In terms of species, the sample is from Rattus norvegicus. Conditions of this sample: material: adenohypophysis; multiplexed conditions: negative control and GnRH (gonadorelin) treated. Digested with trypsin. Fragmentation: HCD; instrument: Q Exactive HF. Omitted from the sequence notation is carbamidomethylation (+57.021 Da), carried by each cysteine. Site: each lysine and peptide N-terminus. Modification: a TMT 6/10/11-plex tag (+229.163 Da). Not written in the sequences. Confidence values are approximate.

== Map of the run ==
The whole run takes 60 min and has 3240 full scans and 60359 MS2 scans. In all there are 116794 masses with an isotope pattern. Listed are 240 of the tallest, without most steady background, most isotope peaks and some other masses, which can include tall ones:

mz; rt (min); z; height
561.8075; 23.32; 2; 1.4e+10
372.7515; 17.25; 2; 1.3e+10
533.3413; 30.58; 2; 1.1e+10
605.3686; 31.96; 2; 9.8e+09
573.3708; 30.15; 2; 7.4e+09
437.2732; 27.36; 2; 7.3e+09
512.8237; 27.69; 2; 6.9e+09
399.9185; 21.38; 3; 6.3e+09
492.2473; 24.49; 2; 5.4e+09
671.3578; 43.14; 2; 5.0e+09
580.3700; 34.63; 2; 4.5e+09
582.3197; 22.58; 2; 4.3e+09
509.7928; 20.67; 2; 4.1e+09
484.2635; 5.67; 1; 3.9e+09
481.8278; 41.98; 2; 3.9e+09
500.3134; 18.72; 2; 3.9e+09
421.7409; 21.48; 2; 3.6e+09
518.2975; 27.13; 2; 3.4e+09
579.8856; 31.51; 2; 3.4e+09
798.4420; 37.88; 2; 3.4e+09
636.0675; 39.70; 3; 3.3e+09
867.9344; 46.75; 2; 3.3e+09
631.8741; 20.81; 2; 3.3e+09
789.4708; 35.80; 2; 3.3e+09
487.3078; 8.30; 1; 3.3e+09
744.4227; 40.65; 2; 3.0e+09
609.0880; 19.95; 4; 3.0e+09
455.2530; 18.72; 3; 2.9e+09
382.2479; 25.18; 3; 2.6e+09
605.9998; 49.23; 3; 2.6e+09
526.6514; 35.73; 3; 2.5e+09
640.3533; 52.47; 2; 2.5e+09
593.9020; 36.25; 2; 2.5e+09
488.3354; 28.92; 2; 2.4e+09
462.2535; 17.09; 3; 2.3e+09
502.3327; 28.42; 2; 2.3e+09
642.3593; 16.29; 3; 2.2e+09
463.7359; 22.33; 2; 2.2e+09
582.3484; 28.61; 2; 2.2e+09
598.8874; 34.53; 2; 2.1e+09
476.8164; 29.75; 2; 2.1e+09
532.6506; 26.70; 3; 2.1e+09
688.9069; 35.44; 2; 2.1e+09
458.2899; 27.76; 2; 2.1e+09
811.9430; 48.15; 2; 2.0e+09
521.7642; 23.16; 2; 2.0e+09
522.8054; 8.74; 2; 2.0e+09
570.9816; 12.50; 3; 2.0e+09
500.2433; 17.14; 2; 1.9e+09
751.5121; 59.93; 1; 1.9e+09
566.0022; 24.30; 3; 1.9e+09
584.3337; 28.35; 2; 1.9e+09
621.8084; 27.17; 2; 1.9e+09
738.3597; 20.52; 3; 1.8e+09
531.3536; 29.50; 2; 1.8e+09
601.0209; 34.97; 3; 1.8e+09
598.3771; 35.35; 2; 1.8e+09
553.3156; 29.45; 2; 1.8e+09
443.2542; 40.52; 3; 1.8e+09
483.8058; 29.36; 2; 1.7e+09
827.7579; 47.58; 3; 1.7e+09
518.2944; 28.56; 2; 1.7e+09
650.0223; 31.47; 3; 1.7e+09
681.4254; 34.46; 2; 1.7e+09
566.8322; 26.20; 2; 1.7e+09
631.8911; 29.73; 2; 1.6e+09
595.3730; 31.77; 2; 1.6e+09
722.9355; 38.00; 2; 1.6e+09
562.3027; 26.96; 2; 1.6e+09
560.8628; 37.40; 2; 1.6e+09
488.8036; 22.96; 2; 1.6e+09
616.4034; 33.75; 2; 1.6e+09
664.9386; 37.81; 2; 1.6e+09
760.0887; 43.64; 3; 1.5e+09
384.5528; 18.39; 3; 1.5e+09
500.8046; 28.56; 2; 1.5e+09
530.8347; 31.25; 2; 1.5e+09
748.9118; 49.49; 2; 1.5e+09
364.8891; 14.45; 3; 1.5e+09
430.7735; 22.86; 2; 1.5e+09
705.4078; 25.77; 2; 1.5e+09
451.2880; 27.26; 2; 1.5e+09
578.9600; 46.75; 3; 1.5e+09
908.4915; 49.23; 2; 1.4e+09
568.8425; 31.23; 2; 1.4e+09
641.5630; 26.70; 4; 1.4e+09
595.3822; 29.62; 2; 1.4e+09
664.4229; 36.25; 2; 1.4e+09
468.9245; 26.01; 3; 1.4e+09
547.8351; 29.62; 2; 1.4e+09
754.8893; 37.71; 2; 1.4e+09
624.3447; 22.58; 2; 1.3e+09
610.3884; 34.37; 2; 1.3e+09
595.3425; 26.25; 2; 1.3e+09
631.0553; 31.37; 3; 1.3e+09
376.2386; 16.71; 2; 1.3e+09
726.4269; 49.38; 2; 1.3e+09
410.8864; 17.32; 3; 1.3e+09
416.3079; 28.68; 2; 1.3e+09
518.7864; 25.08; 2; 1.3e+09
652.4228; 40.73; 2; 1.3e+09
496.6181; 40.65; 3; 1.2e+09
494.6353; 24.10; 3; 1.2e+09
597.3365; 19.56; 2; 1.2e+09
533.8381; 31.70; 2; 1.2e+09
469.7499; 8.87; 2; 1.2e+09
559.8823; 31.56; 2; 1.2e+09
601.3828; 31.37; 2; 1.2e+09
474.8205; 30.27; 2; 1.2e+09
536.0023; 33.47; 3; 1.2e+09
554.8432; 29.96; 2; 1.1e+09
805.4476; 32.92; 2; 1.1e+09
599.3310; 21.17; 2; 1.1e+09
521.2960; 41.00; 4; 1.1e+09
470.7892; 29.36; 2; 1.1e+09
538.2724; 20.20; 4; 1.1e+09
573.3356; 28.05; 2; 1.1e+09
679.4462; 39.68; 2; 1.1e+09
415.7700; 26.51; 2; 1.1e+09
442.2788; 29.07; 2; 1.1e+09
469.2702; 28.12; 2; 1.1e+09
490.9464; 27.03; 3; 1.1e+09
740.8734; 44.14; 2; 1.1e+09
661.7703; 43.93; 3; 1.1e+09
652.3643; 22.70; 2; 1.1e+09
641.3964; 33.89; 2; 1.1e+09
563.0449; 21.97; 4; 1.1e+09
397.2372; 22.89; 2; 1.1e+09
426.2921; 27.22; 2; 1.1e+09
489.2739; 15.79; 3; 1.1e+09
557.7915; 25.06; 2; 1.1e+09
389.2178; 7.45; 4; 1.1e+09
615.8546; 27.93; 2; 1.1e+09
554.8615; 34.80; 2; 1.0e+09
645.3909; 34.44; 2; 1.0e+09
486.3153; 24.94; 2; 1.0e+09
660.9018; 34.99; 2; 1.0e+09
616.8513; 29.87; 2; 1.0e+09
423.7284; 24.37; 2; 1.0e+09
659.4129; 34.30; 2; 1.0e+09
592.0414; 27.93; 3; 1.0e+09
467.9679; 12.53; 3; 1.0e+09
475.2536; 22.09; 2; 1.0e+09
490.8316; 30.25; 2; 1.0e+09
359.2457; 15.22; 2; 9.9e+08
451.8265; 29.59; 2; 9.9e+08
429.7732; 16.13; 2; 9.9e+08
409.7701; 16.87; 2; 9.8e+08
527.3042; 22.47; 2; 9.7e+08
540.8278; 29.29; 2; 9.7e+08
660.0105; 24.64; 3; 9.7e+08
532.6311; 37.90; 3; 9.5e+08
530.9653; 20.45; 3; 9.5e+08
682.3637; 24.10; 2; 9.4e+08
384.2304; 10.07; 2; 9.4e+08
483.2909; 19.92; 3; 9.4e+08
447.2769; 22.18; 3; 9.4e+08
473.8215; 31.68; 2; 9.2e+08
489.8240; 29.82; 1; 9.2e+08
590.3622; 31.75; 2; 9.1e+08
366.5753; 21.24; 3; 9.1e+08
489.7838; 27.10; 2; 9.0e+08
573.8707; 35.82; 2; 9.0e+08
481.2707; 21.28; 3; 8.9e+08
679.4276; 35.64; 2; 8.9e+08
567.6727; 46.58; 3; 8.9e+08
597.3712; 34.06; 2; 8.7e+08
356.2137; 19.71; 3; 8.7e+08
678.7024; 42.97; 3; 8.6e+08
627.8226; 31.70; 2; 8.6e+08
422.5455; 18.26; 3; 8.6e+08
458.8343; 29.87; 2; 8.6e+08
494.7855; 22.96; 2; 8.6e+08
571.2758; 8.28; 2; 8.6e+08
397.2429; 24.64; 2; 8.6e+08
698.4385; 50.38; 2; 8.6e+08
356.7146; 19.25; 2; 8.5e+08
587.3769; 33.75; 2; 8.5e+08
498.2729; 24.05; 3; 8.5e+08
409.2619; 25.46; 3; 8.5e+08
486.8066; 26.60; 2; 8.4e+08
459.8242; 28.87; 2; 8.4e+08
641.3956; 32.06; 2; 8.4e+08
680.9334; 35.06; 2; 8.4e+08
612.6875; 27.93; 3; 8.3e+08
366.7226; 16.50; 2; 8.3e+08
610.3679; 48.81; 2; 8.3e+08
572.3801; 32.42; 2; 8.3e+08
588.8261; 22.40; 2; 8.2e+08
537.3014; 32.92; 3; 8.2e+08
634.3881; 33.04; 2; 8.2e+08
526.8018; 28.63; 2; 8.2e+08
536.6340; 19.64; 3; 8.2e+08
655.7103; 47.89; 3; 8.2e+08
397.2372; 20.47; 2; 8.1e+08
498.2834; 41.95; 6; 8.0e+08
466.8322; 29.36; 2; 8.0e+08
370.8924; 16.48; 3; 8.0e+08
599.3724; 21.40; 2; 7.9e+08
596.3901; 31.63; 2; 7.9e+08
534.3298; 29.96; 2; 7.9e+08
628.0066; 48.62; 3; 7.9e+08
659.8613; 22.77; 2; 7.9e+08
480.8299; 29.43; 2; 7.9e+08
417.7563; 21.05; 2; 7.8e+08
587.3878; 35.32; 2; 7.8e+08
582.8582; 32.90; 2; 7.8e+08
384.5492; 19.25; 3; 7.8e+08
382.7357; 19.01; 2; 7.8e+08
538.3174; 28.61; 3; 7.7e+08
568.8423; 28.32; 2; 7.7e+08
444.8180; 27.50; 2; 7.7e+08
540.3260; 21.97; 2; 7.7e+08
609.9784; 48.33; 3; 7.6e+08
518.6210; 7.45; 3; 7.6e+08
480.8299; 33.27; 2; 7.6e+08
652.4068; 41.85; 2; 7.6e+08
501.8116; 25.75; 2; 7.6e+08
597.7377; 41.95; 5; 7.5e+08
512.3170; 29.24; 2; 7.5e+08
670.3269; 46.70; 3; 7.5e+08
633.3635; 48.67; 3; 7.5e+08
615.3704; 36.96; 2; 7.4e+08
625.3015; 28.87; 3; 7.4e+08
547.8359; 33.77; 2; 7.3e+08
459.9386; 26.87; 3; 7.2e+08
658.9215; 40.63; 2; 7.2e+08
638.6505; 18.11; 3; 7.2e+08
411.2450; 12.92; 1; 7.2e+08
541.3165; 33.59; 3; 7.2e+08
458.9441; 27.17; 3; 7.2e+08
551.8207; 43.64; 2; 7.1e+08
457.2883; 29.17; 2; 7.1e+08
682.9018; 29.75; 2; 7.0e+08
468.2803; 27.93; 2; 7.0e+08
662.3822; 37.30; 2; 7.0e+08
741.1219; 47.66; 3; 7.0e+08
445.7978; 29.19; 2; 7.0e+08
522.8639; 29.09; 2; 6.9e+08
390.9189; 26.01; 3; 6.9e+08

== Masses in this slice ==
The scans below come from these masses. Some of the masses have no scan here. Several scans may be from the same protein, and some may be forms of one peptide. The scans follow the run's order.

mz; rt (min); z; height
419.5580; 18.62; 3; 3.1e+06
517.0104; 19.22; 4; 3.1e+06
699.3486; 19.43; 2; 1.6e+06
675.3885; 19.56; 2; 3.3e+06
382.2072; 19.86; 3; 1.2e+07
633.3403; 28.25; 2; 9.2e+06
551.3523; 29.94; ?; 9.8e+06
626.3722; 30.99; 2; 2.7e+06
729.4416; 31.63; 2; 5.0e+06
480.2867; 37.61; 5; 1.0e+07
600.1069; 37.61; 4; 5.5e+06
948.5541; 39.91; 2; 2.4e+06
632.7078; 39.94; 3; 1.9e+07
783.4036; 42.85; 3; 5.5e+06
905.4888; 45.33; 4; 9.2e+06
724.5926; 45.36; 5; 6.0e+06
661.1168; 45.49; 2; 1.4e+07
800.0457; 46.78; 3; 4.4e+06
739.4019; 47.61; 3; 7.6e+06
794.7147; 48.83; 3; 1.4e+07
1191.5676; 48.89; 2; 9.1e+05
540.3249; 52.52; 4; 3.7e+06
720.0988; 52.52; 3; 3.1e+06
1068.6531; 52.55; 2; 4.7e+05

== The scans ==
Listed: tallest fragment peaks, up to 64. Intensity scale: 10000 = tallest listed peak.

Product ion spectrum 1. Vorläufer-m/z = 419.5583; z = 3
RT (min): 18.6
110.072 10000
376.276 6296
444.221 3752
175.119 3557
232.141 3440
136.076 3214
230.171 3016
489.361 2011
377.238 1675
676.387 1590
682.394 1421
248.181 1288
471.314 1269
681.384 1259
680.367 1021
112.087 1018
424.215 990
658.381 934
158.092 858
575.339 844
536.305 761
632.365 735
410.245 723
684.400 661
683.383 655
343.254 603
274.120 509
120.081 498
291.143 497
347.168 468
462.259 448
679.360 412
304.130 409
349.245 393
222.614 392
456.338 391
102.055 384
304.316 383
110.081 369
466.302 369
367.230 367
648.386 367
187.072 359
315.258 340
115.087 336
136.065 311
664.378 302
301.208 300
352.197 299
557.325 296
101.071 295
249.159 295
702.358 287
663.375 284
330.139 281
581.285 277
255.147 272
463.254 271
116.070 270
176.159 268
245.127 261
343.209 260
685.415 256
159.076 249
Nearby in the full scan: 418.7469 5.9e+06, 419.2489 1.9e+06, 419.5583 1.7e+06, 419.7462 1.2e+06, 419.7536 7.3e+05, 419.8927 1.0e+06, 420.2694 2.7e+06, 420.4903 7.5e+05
Assignment: FPTTHPN[Deamidated]GR
Posterior probability: 0.99
Labelled peaks: 175.119: y1; 232.141: y2; 347.168: y3; 444.221: y4; 222.614: y4++; 581.285: y5; 291.143: y5++; 377.238: b1; 575.339: b3; 676.387: b4; 158.092: y1-NH3; 330.139: y3-NH3; 557.325: b3-H2O; 658.381: b4-H2O; 349.245: a1; 110.072: immonium H; 112.087: immonium R-NH3; 120.081: immonium F; 230.171: intact tag

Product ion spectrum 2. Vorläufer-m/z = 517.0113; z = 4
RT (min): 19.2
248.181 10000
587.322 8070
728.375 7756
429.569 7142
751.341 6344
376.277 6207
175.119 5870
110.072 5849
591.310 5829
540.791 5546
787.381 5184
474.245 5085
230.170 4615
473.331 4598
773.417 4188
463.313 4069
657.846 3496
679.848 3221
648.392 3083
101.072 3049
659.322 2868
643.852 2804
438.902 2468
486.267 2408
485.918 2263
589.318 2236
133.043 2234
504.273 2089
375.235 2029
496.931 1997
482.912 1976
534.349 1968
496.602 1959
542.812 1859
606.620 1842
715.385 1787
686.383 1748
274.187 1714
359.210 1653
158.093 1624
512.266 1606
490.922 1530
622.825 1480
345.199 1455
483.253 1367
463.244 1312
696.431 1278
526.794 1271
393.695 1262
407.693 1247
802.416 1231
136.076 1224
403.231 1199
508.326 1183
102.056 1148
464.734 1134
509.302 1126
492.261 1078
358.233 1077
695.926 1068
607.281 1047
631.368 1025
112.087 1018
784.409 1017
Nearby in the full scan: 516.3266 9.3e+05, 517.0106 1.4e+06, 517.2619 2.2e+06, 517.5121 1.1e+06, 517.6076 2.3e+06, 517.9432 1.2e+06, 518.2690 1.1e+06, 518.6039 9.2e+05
Assignment: DEVITCQPGDSEEK
Posterior probability: 0.90
Labelled peaks: 376.277: y1; 345.199: b1; 474.245: b2; 686.383: b4; 787.381: y12-H2O++; 101.072: immonium Q; 102.056: immonium E; 133.043: immonium C(cam); 230.170: intact tag

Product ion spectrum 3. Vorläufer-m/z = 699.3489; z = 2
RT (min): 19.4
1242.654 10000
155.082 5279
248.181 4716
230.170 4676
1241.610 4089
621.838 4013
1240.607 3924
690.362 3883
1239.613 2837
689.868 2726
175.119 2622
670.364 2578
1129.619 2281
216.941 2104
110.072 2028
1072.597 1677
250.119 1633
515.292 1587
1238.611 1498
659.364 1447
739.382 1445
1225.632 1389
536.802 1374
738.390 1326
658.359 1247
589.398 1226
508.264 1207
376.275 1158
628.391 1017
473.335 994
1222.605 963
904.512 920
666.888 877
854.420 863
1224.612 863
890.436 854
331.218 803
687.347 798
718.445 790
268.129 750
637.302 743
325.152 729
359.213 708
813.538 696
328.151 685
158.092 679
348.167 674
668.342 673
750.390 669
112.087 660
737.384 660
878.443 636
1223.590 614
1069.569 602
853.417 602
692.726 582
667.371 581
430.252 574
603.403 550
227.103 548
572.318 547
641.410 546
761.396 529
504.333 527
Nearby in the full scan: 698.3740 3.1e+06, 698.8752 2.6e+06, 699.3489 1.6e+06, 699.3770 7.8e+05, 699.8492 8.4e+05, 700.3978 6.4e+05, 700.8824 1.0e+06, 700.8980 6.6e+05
Assignment: YDELQNSSGR
Posterior probability: 0.90
Labelled peaks: 175.119: y1; 761.396: y7; 890.436: y8; 508.264: b2; 637.302: b3; 750.390: b4; 878.443: b5; 1223.590: b9; 158.092: y1-NH3; 112.087: immonium R-NH3; 230.170: intact tag

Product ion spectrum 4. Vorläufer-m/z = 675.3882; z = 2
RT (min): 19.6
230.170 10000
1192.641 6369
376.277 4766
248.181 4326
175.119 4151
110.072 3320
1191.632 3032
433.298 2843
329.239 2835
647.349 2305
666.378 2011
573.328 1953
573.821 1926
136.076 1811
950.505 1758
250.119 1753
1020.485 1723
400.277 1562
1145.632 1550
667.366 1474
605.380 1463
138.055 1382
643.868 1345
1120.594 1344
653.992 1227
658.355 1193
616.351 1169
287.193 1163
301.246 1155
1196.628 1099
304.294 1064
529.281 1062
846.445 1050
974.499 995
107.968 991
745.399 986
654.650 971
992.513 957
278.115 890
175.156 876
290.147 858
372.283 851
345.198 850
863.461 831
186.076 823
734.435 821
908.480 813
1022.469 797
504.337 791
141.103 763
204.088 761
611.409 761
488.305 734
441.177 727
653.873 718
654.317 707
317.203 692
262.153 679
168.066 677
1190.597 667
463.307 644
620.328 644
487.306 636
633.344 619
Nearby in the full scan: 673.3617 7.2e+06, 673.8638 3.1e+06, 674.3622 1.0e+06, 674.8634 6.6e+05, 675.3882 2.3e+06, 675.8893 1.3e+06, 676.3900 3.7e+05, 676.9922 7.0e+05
Assignment: GISEETQK
Posterior probability: 0.99
Labelled peaks: 376.277: y1; 504.337: y2; 605.380: y3; 734.435: y4; 863.461: y5; 950.505: y6; 287.193: b1; 400.277: b2; 487.306: b3; 616.351: b4; 745.399: b5; 846.445: b6; 974.499: b7; 372.283: a2; 666.378: precursor-H2O++; 230.170: intact tag

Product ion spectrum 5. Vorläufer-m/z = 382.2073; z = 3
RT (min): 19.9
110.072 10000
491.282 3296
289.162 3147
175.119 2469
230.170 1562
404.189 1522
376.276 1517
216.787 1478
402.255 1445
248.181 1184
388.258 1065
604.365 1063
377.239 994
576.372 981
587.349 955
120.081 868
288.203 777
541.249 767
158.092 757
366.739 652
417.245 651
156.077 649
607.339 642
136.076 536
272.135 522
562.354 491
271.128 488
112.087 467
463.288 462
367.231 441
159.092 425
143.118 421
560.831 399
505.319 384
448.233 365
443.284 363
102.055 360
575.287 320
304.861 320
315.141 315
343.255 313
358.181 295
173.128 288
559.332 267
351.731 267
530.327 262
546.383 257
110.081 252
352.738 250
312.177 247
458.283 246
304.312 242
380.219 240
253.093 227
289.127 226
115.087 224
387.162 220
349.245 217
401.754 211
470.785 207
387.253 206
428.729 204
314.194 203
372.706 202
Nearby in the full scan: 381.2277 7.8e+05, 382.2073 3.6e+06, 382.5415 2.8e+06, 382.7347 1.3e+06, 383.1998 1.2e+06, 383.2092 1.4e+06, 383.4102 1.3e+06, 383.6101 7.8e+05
Assignment: FNIHN[Deamidated]NR
Posterior probability: 0.99
Labelled peaks: 175.119: y1; 289.162: y2; 404.189: y3; 541.249: y4; 271.128: y4++; 377.239: b1; 491.282: b2; 604.365: b3; 428.729: b5++; 158.092: y1-NH3; 272.135: y2-NH3; 387.162: y3-NH3; 349.245: a1; 463.288: a2; 576.372: a3; 253.093: int HN[Deamidated]; 110.072: immonium H; 112.087: immonium R-NH3; 120.081: immonium F; 230.170: intact tag

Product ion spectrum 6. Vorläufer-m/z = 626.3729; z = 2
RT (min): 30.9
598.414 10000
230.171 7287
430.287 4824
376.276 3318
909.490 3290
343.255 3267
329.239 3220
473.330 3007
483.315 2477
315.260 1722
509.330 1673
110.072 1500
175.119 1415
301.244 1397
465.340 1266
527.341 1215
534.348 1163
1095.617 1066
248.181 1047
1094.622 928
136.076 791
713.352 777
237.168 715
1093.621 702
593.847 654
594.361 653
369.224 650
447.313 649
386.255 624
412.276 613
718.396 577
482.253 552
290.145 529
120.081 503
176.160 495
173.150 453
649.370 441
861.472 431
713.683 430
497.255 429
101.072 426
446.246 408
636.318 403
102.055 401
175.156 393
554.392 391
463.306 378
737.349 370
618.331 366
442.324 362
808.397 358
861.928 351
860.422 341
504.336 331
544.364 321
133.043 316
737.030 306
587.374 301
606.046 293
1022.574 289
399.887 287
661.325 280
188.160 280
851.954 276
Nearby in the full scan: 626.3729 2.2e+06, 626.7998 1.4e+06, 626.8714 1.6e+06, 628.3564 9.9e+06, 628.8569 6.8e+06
Assignment: LPYDASK
Posterior probability: 0.98
Labelled peaks: 376.276: y1; 463.306: y2; 534.348: y3; 649.370: y4; 909.490: y6; 343.255: b1; 718.396: b4; 446.246: y6-H2O++; 315.260: a1; 136.076: immonium Y; 230.171: intact tag

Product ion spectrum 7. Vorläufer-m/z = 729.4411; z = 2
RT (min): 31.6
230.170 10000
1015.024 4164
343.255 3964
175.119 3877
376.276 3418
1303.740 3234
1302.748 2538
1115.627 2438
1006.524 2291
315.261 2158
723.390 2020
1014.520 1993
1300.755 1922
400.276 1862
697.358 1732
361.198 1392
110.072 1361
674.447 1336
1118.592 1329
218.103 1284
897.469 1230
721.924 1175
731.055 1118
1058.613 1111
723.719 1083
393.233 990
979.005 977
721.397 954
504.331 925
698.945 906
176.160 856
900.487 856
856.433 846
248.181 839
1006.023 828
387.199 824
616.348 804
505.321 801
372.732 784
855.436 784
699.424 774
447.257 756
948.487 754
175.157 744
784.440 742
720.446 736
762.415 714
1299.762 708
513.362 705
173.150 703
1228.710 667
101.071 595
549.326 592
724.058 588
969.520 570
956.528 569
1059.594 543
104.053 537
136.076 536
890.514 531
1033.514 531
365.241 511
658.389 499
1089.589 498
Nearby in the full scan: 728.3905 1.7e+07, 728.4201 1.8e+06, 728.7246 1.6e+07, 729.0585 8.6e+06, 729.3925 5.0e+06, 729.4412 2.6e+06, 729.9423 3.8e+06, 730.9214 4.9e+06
Assignment: IGPASQ[Deamidated]GLQK
Posterior probability: 0.98
Labelled peaks: 376.276: y1; 504.331: y2; 674.447: y4; 890.514: y6; 1058.613: y8; 1115.627: y9; 343.255: b1; 400.276: b2; 784.440: b6; 315.261: a1; 101.071: immonium Q; 230.170: intact tag

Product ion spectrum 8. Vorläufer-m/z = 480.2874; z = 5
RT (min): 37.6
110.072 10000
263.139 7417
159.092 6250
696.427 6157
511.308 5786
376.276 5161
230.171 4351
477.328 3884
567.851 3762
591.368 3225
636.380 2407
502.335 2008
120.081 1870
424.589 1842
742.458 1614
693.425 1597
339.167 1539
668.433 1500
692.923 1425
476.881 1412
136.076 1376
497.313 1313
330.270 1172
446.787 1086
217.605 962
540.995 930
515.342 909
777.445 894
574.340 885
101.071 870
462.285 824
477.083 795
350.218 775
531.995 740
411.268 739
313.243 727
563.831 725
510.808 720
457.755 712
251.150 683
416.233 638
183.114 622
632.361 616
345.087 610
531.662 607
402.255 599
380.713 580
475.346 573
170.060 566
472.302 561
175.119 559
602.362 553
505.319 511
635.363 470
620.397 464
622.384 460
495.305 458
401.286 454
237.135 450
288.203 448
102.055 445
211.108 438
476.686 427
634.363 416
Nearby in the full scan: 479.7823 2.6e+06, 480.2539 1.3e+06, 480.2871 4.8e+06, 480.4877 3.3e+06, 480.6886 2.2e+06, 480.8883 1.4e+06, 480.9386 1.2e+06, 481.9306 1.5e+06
Assignment: KYAAELHLVHWNTK
Posterior probability: 0.99
Labelled peaks: 376.276: y1; 477.328: y2; 591.368: y3; 777.445: y4; 457.755: y5++; 563.831: y7++; 632.361: y8++; 411.268: b3++; 446.787: b4++; 511.308: b5++; 567.851: b6++; 636.380: b7++; 424.589: b7+++; 692.923: b8++; 462.285: b8+++; 742.458: b9++; 495.305: b9+++; 540.995: b10+++; 574.340: y3-NH3; 380.713: y4-NH3++; 476.686: precursor-H2O^5; 476.881: precursor-NH3^5; 237.135: int VH; 251.150: int LH; 350.218: int HLV; 102.055: immonium E; 110.072: immonium H; 136.076: immonium Y; 159.092: immonium W; 230.171: intact tag; 477.083: precursor-NH3^5 iso1; 693.425: b8++ iso1

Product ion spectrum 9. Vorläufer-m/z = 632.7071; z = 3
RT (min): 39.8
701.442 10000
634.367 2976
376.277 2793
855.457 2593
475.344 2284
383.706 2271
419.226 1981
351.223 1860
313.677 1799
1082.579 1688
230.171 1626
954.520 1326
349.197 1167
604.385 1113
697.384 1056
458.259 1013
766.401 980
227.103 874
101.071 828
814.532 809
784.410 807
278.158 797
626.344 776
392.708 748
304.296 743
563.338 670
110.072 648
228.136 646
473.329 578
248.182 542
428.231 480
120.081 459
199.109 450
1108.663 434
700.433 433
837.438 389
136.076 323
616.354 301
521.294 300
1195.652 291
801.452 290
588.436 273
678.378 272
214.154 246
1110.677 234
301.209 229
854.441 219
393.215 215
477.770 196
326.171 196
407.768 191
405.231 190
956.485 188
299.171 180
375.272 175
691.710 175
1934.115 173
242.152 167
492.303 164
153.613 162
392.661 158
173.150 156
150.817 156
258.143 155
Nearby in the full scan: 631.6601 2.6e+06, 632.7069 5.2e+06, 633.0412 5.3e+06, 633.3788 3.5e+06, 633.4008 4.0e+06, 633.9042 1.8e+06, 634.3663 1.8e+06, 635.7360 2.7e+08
Assignment: NNPAASAVQIPEVK
Posterior probability: 0.99
Labelled peaks: 376.277: y1; 475.344: y2; 604.385: y3; 701.442: y4; 351.223: y4++; 814.532: y5; 407.768: y5++; 458.259: b2; 626.344: b4; 697.384: b5; 784.410: b6; 855.457: b7; 954.520: b8; 1082.579: b9; 1195.652: b10; 766.401: b6-H2O; 837.438: b7-H2O; 199.109: int PE-CO; 214.154: int QI-CO; 227.103: int PE; 228.136: int VQ; 242.152: int QI; 258.143: int SAV; 299.171: int AVQ; 326.171: int PEV; 101.071: immonium Q; 230.171: intact tag

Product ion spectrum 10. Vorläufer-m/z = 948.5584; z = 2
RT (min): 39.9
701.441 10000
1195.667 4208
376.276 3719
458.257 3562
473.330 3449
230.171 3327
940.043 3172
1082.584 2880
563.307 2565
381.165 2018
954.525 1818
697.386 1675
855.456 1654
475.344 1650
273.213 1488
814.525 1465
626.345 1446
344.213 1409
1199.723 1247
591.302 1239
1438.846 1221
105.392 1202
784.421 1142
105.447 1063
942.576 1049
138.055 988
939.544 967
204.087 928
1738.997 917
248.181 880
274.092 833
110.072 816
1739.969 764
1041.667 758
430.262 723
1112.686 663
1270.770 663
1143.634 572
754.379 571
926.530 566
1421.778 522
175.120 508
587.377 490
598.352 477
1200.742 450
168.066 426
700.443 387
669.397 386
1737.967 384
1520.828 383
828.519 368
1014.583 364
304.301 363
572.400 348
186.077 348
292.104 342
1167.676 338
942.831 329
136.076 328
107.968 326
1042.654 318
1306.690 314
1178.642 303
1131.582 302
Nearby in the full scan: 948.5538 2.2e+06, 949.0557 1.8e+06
The same neutral mass as scan 9, in a different charge state and at about the same time. Shared peaks include that scan's b7, b8, b9, b10, y1, y2, y4 and y5.
Assignment: NNPAASAVQIPEVK
Posterior probability: 0.90
Labelled peaks: 376.276: y1; 475.344: y2; 701.441: y4; 814.525: y5; 942.576: y6; 1041.667: y7; 1112.686: y8; 1199.723: y9; 1270.770: y10; 1438.846: y12; 344.213: b1; 458.257: b2; 626.345: b4; 697.386: b5; 784.421: b6; 855.456: b7; 954.525: b8; 1082.584: b9; 1195.667: b10; 1421.778: b12; 1520.828: b13; 1178.642: b10-NH3; 430.262: a2; 598.352: a4; 926.530: a8; 1167.676: a10; 939.544: precursor-H2O++; 940.043: precursor-NH3++; 230.171: intact tag

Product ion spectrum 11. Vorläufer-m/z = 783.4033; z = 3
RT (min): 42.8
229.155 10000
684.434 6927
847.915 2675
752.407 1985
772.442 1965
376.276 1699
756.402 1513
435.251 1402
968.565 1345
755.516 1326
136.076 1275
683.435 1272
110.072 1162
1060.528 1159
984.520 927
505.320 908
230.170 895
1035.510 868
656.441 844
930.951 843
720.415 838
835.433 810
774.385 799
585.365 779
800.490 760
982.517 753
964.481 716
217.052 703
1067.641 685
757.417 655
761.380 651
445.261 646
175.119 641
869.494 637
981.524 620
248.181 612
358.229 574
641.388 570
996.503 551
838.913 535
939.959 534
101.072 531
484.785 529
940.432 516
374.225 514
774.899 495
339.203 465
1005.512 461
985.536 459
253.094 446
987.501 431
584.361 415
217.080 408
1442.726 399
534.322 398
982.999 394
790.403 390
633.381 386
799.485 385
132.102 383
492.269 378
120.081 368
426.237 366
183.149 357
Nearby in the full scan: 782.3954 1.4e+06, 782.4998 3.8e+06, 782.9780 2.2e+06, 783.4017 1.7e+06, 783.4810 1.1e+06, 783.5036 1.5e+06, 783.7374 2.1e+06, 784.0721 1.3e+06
Assignment: QSPVDIDTGTAQHDPSLQPL
Posterior probability: 0.99
Labelled peaks: 132.102: y1; 229.155: y2; 358.229: b1; 445.261: b2; 641.388: b4; 869.494: b6; 984.520: b7; 1442.726: b12; 790.403: b13++; 847.915: b14++; 939.959: b16++; 996.503: b17++; 1060.528: b18++; 339.203: y3-H2O; 838.913: b14-H2O++; 930.951: b16-H2O++; 987.501: b17-H2O++; 426.237: int PSLQ; 101.072: immonium Q; 110.072: immonium H; 230.170: intact tag

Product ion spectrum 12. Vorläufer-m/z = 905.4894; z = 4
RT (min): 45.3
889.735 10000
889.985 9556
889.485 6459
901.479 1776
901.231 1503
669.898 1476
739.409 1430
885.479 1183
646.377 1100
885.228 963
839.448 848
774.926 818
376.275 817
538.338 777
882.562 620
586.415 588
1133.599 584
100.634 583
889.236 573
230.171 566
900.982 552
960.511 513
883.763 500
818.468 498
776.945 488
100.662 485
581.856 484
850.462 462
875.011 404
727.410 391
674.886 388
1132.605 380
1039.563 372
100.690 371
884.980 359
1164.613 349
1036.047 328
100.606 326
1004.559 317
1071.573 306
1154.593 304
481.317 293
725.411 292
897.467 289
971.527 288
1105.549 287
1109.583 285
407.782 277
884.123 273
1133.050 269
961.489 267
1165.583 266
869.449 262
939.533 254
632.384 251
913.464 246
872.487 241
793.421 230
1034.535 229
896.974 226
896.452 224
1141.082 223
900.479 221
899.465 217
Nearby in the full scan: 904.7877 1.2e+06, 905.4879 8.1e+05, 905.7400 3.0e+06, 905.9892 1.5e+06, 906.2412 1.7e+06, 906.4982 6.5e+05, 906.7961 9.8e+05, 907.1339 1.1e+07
Assignment: KLNFNSEGEAEELM[Oxidation]VDNWRPAQPLK
Posterior probability: 0.99
Labelled peaks: 376.275: y1; 586.415: y3; 882.562: y6; 669.898: y9++; 727.410: y10++; 776.945: y11++; 850.462: y12++; 971.527: y14++; 1036.047: y15++; 1071.573: y16++; 407.782: b3++; 481.317: b4++; 538.338: b5++; 581.856: b6++; 646.377: b7++; 674.886: b8++; 739.409: b9++; 774.926: b10++; 839.448: b11++; 960.511: b13++; 1141.082: b16++; 818.468: y12-CH4SO++; 939.533: y14-CH4SO++; 1039.563: y16-CH4SO++; 889.485: precursor-CH4SO++++; 900.982: precursor-H2O++++; 901.231: precursor-NH3++++; 230.171: intact tag; 889.735: precursor-CH4SO++++ iso1; 889.985: precursor-CH4SO++++ iso2; 901.479: precursor-NH3++++ iso1

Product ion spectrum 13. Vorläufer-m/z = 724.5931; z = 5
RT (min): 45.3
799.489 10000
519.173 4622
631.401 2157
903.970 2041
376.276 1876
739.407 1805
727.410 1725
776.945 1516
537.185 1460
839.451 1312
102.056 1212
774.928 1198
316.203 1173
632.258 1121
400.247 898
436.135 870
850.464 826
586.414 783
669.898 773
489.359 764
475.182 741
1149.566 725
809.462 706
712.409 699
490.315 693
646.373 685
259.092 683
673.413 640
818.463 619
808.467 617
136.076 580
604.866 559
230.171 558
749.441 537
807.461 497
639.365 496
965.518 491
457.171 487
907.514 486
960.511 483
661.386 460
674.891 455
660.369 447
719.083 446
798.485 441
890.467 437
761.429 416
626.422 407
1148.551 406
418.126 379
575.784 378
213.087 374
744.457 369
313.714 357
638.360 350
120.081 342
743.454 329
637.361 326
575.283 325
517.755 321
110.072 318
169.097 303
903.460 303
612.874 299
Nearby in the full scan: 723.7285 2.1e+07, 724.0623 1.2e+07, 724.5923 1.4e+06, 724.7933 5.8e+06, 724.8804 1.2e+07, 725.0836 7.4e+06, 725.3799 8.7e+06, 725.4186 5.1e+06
Same neutral mass as scan 12, at another charge and at about the same time. Recurring here: that scan's b11++, b13++, y1, y3, y9++, y10++, y11++ and y12++.
Assignment: KLNFNSEGEAEELM[Oxidation]VDNWRPAQPLK
Posterior probability: 0.99
Labelled peaks: 376.276: y1; 489.359: y2; 586.414: y3; 612.874: y8++; 669.898: y9++; 727.410: y10++; 776.945: y11++; 850.464: y12++; 646.373: b7++; 674.891: b8++; 739.407: b9++; 774.928: b10++; 839.451: b11++; 903.970: b12++; 960.511: b13++; 661.386: y9-NH3++; 818.463: y12-CH4SO++; 102.056: immonium E; 120.081: immonium F; 230.171: intact tag
Further peaks fit a co-eluting peptide: SETITEEELVGLM[Oxidation]NK (3+, m/z 723.06): 761.429: b5; 807.461: y5; 890.467: b6; 1148.551: b8

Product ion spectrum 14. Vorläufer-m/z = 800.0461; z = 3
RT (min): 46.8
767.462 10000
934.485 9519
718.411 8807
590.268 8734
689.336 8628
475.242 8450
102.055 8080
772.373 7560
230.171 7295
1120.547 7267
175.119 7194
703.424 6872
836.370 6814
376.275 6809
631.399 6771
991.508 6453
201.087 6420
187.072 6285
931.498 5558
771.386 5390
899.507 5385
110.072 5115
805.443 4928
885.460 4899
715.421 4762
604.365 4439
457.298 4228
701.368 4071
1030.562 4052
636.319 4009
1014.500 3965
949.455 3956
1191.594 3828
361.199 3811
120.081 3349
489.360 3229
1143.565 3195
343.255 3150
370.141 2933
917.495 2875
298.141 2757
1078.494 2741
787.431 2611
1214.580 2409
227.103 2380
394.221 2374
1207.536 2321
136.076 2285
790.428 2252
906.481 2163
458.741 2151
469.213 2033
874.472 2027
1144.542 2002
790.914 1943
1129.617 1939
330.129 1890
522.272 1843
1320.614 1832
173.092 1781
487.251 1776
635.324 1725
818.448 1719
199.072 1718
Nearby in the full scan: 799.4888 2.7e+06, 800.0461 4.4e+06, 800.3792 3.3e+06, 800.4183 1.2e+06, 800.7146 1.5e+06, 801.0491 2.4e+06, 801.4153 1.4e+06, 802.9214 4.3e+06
Assignment: LNFNSEGEAEELM[Oxidation]VDNWR
Posterior probability: 0.99
Labelled peaks: 175.119: y1; 361.199: y2; 475.242: y3; 590.268: y4; 689.336: y5; 836.370: y6; 949.455: y7; 1078.494: y8; 1207.536: y9; 343.255: b1; 457.298: b2; 604.365: b3; 718.411: b4; 805.443: b5; 934.485: b6; 991.508: b7; 1120.547: b8; 1191.594: b9; 1320.614: b10; 772.373: y6-CH4SO; 885.460: y7-CH4SO; 1014.500: y8-CH4SO; 1214.580: y10-CH4SO; 787.431: b5-H2O; 173.092: int EA-CO; 187.072: int EG; 201.087: int EA; 330.129: int EAE; 102.055: immonium E; 120.081: immonium F; 230.171: intact tag

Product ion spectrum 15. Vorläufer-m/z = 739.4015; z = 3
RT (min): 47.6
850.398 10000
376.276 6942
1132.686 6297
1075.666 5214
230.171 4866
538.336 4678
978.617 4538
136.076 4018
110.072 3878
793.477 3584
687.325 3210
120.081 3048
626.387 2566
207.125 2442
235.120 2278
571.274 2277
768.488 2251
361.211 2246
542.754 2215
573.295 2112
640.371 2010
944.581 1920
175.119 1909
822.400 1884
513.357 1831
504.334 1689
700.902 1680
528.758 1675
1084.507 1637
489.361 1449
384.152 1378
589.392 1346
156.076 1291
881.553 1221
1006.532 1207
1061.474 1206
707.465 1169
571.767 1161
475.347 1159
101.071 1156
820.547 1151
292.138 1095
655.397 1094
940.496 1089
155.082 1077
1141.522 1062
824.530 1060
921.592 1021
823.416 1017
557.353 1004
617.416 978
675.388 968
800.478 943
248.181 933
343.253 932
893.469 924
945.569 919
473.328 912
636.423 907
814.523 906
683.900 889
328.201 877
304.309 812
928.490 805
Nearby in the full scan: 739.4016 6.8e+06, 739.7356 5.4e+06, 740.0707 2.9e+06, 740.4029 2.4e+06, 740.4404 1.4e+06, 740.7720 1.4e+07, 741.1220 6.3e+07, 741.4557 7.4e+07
Assignment: MPDGGYPHGPPGPLGLLGVR
Posterior probability: 0.99
Labelled peaks: 175.119: y1; 824.530: y8; 881.553: y9; 978.617: y10; 1075.666: y11; 538.336: y11++; 1132.686: y12; 683.900: y14++; 928.490: y19++; 361.211: b1; 573.295: b3; 687.325: b5; 850.398: b6; 1084.507: b8; 542.754: b8++; 1141.522: b9; 571.274: b9++; 675.388: y14-NH3++; 822.400: a6; 155.082: int GP; 207.125: int PH-CO; 235.120: int PH; 292.138: int PHG; 110.072: immonium H; 136.076: immonium Y; 230.171: intact tag

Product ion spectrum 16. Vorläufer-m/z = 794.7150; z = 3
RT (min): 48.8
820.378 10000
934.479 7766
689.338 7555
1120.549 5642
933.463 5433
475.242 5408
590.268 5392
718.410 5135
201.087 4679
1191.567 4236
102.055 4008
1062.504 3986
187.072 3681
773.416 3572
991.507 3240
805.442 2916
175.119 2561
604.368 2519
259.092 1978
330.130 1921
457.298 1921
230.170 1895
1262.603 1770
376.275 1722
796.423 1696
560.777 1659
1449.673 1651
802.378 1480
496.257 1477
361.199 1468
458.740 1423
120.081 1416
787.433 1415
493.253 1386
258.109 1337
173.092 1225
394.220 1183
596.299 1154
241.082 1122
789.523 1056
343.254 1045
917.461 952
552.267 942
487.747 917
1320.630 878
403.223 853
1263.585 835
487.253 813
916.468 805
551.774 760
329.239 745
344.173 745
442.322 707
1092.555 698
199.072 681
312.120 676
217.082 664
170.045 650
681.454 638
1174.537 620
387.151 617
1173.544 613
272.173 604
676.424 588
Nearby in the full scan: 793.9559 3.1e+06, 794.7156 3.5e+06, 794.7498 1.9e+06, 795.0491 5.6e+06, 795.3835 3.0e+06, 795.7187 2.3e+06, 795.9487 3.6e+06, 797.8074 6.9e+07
Compared with scan 14, this peptide measures about 15.99 Da lighter. The peaks in common include scan 14's b7, b8, b10, y1, y2, y3, y4 and y5. Moved by the same mass: scan 14's y6 to 820.378, y7 to 933.463, y8 to 1062.504.
Assignment: LNFNSEGEAEELMVDNWR
Posterior probability: 0.99
Labelled peaks: 175.119: y1; 361.199: y2; 475.242: y3; 590.268: y4; 689.338: y5; 820.378: y6; 933.463: y7; 1062.504: y8; 343.254: b1; 457.298: b2; 604.368: b3; 718.410: b4; 805.442: b5; 934.479: b6; 991.507: b7; 1120.549: b8; 1320.630: b10; 1449.673: b11; 344.173: y2-NH3; 1173.544: y9-H2O; 787.433: b5-H2O; 916.468: b6-H2O; 917.461: b6-NH3; 1092.555: a8; 1191.567: precursor++; 173.092: int EA-CO; 187.072: int EG; 199.072: int SE-H2O; 201.087: int EA; 217.082: int SE; 241.082: int EE-H2O; 258.109: int GEA; 259.092: int EE; 312.120: int EAE-H2O; 330.130: int EAE; 387.151: int EGEA; 102.055: immonium E; 120.081: immonium F; 230.170: intact tag

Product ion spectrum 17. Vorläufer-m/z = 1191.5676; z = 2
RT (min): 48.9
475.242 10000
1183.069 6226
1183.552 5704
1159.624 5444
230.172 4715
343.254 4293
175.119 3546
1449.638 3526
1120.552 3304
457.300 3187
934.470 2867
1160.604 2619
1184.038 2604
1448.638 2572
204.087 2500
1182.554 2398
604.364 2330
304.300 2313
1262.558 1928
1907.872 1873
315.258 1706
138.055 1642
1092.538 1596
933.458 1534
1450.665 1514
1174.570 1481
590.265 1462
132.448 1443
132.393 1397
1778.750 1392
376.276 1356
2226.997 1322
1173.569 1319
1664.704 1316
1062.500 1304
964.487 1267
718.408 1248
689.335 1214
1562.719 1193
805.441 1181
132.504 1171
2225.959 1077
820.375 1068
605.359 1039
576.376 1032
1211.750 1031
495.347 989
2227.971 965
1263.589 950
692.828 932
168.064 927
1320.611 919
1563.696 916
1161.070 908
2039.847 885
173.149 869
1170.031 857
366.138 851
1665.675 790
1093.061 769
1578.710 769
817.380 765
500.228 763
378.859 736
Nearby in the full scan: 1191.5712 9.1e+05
The same neutral mass as scan 16, in a different charge state and at about the same time. Shared peaks include that scan's b10, y1, y3, y4, y5, y6, y7 and y8.
Assignment: LNFNSEGEAEELMVDNWR
Posterior probability: 0.99
Labelled peaks: 175.119: y1; 475.242: y3; 590.265: y4; 689.335: y5; 820.375: y6; 933.458: y7; 1062.500: y8; 1448.638: y12; 1664.704: y14; 1778.750: y15; 2039.847: y17; 343.254: b1; 457.300: b2; 604.364: b3; 718.408: b4; 805.441: b5; 934.470: b6; 1120.552: b8; 1320.611: b10; 1907.872: b15; 1173.569: b9-H2O; 1174.570: b9-NH3; 315.258: a1; 576.376: a3; 1182.554: precursor-H2O++; 1183.069: precursor-NH3++; 230.172: intact tag; 1449.638: y12 iso1

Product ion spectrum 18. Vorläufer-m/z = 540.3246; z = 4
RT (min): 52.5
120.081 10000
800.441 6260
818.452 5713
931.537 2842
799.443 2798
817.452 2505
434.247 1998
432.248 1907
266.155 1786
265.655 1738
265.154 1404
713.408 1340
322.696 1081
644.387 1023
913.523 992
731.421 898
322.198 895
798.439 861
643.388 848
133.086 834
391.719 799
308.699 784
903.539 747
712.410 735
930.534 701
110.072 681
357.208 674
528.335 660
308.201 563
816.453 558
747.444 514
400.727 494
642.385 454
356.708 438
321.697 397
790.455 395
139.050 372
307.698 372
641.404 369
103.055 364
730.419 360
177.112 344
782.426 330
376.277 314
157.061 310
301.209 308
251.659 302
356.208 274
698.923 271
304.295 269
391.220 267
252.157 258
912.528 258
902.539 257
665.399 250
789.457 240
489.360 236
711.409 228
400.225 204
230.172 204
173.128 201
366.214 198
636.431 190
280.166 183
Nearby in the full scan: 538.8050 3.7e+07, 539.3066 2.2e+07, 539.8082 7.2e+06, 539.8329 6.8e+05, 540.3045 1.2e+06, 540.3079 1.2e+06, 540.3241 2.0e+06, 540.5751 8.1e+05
Assignment: AVQHPDGLAVLGIFLK and a sodium ion in place of a proton (+21.982 Da), position not fixed by the fragments
Posterior probability: 0.35
Labelled peaks: 376.277: y1; 489.360: y2; 636.431: y3; 698.923: y11++; 747.444: y12++; 301.209: b1; 528.335: b3; 665.399: b4; 110.072: immonium H; 120.081: immonium F; 230.172: intact tag

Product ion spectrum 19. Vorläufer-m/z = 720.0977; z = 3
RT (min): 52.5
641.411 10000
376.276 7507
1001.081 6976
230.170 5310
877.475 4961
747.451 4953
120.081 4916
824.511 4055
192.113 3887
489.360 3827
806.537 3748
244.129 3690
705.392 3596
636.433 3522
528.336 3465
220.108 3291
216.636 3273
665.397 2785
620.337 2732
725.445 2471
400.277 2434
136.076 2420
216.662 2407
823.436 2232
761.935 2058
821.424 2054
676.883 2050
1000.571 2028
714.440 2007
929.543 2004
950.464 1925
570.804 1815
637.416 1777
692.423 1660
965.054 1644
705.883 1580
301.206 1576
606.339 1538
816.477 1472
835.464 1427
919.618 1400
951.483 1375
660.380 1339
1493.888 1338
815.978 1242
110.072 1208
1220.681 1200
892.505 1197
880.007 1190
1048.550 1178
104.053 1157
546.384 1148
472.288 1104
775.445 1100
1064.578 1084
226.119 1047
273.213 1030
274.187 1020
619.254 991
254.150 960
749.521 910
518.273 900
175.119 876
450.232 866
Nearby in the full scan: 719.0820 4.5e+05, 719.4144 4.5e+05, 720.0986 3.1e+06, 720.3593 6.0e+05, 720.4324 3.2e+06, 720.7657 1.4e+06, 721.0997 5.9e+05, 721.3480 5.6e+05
Assignment: AVQHPDGLAVLGIFLK plus a sodium ion in place of a proton (+21.982 Da), site not determined
Posterior probability: 0.90
Labelled peaks: 376.276: y1; 489.360: y2; 636.433: y3; 749.521: y4; 806.537: y5; 919.618: y6; 1493.888: y12; 747.451: y12++; 815.978: y13++; 880.007: y14++; 929.543: y15++; 301.206: b1; 400.277: b2; 528.336: b3; 665.397: b4; 450.232: b6++; 570.804: b9++; 620.337: b10++; 676.883: b11++; 705.392: b12++; 761.935: b13++; 835.464: b14++; 273.213: a1; 110.072: immonium H; 120.081: immonium F; 230.170: intact tag; 816.477: y13++ iso1

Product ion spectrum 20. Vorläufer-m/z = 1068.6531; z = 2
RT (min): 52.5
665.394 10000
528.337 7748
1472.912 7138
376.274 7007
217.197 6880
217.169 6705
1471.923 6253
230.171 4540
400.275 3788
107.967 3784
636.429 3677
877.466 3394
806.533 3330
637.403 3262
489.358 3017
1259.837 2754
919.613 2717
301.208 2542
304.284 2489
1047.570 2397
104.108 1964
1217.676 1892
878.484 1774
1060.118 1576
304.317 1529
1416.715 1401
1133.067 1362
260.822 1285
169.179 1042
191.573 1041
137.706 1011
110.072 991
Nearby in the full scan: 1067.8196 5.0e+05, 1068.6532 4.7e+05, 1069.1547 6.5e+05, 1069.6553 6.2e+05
Compared with scan 19, the neutral mass is about 21.98 Da lighter. The peaks in common include that scan's b2, b3, b4, y1, y2, y3, y5 and y6. Shifted by that mass: that scan's y12 to 1471.923.
Assignment: AVQHPDGLAVLGIFLK
Posterior probability: 0.99
Labelled peaks: 376.274: y1; 489.358: y2; 636.429: y3; 806.533: y5; 919.613: y6; 1259.837: y10; 1471.923: y12; 301.208: b1; 400.275: b2; 528.337: b3; 665.394: b4; 877.466: b6; 1047.570: b8; 1217.676: b10; 637.403: a4; 1060.118: precursor-NH3++; 110.072: immonium H; 230.171: intact tag

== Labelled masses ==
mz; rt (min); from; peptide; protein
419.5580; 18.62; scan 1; FPTTHPN[Deamidated]GR; Fry
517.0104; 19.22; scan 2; DEVITCQPGDSEEK; Fry
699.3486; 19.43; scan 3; YDELQNSSGR; Fry
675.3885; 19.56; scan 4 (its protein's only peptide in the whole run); GISEETQK; Med14 (rests on one peptide)
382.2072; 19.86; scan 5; FNIHN[Deamidated]NR; Zfr
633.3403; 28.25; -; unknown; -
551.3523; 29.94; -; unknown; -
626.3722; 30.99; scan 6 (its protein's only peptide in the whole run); LPYDASK; Kdr (or a close relative) (rests on one peptide)
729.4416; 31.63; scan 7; IGPASQ[Deamidated]GLQK; Ca2
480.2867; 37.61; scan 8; KYAAELHLVHWNTK; Ca2
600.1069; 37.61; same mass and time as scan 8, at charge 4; KYAAELHLVHWNTK; Ca2
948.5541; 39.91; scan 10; NNPAASAVQIPEVK; Zfr
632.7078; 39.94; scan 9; NNPAASAVQIPEVK; Zfr
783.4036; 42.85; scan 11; QSPVDIDTGTAQHDPSLQPL; Ca2
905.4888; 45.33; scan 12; KLNFNSEGEAEELM[Oxidation]VDNWRPAQPLK; Ca2
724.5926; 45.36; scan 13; KLNFNSEGEAEELM[Oxidation]VDNWRPAQPLK; Ca2
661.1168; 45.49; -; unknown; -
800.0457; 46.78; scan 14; LNFNSEGEAEELM[Oxidation]VDNWR; Ca2
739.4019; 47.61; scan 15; MPDGGYPHGPPGPLGLLGVR; Zfr
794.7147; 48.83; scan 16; LNFNSEGEAEELMVDNWR; Ca2
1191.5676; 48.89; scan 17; LNFNSEGEAEELMVDNWR; Ca2
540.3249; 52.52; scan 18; AVQHPDGLAVLGIFLK and a sodium ion in place of a proton (+21.982 Da), position not fixed by the fragments (only a guess); Ca2, if the peptide is right
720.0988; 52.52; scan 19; AVQHPDGLAVLGIFLK + a sodium ion in place of a proton (+21.982 Da) (site open); Ca2
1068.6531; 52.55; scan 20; AVQHPDGLAVLGIFLK; Ca2

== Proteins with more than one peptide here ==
- Scans 1, 2 and 3: 3 peptides of Furry-like protein (Fry, C0IXW6). These scans cover residues 1344-1352, 2343-2352 and 2808-2821 of its 3011 residues.
- Scans 5, 9, 10 and 15: 3 peptides of Zinc finger RNA-binding protein (Zfr, Q562A2). These scans cover residues 527-540, 683-702 and 1041-1047 of its 1073 residues.
- Scans 7, 8, 11, 12, 13, 14, 16, 17, 19 and 20: 6 peptides of Carbonic anhydrase 2 (Ca2, P27139). These scans cover residues 28-47, 113-126, 133-158 and 227-251 of its 260 residues. Scan 18 may belong here too.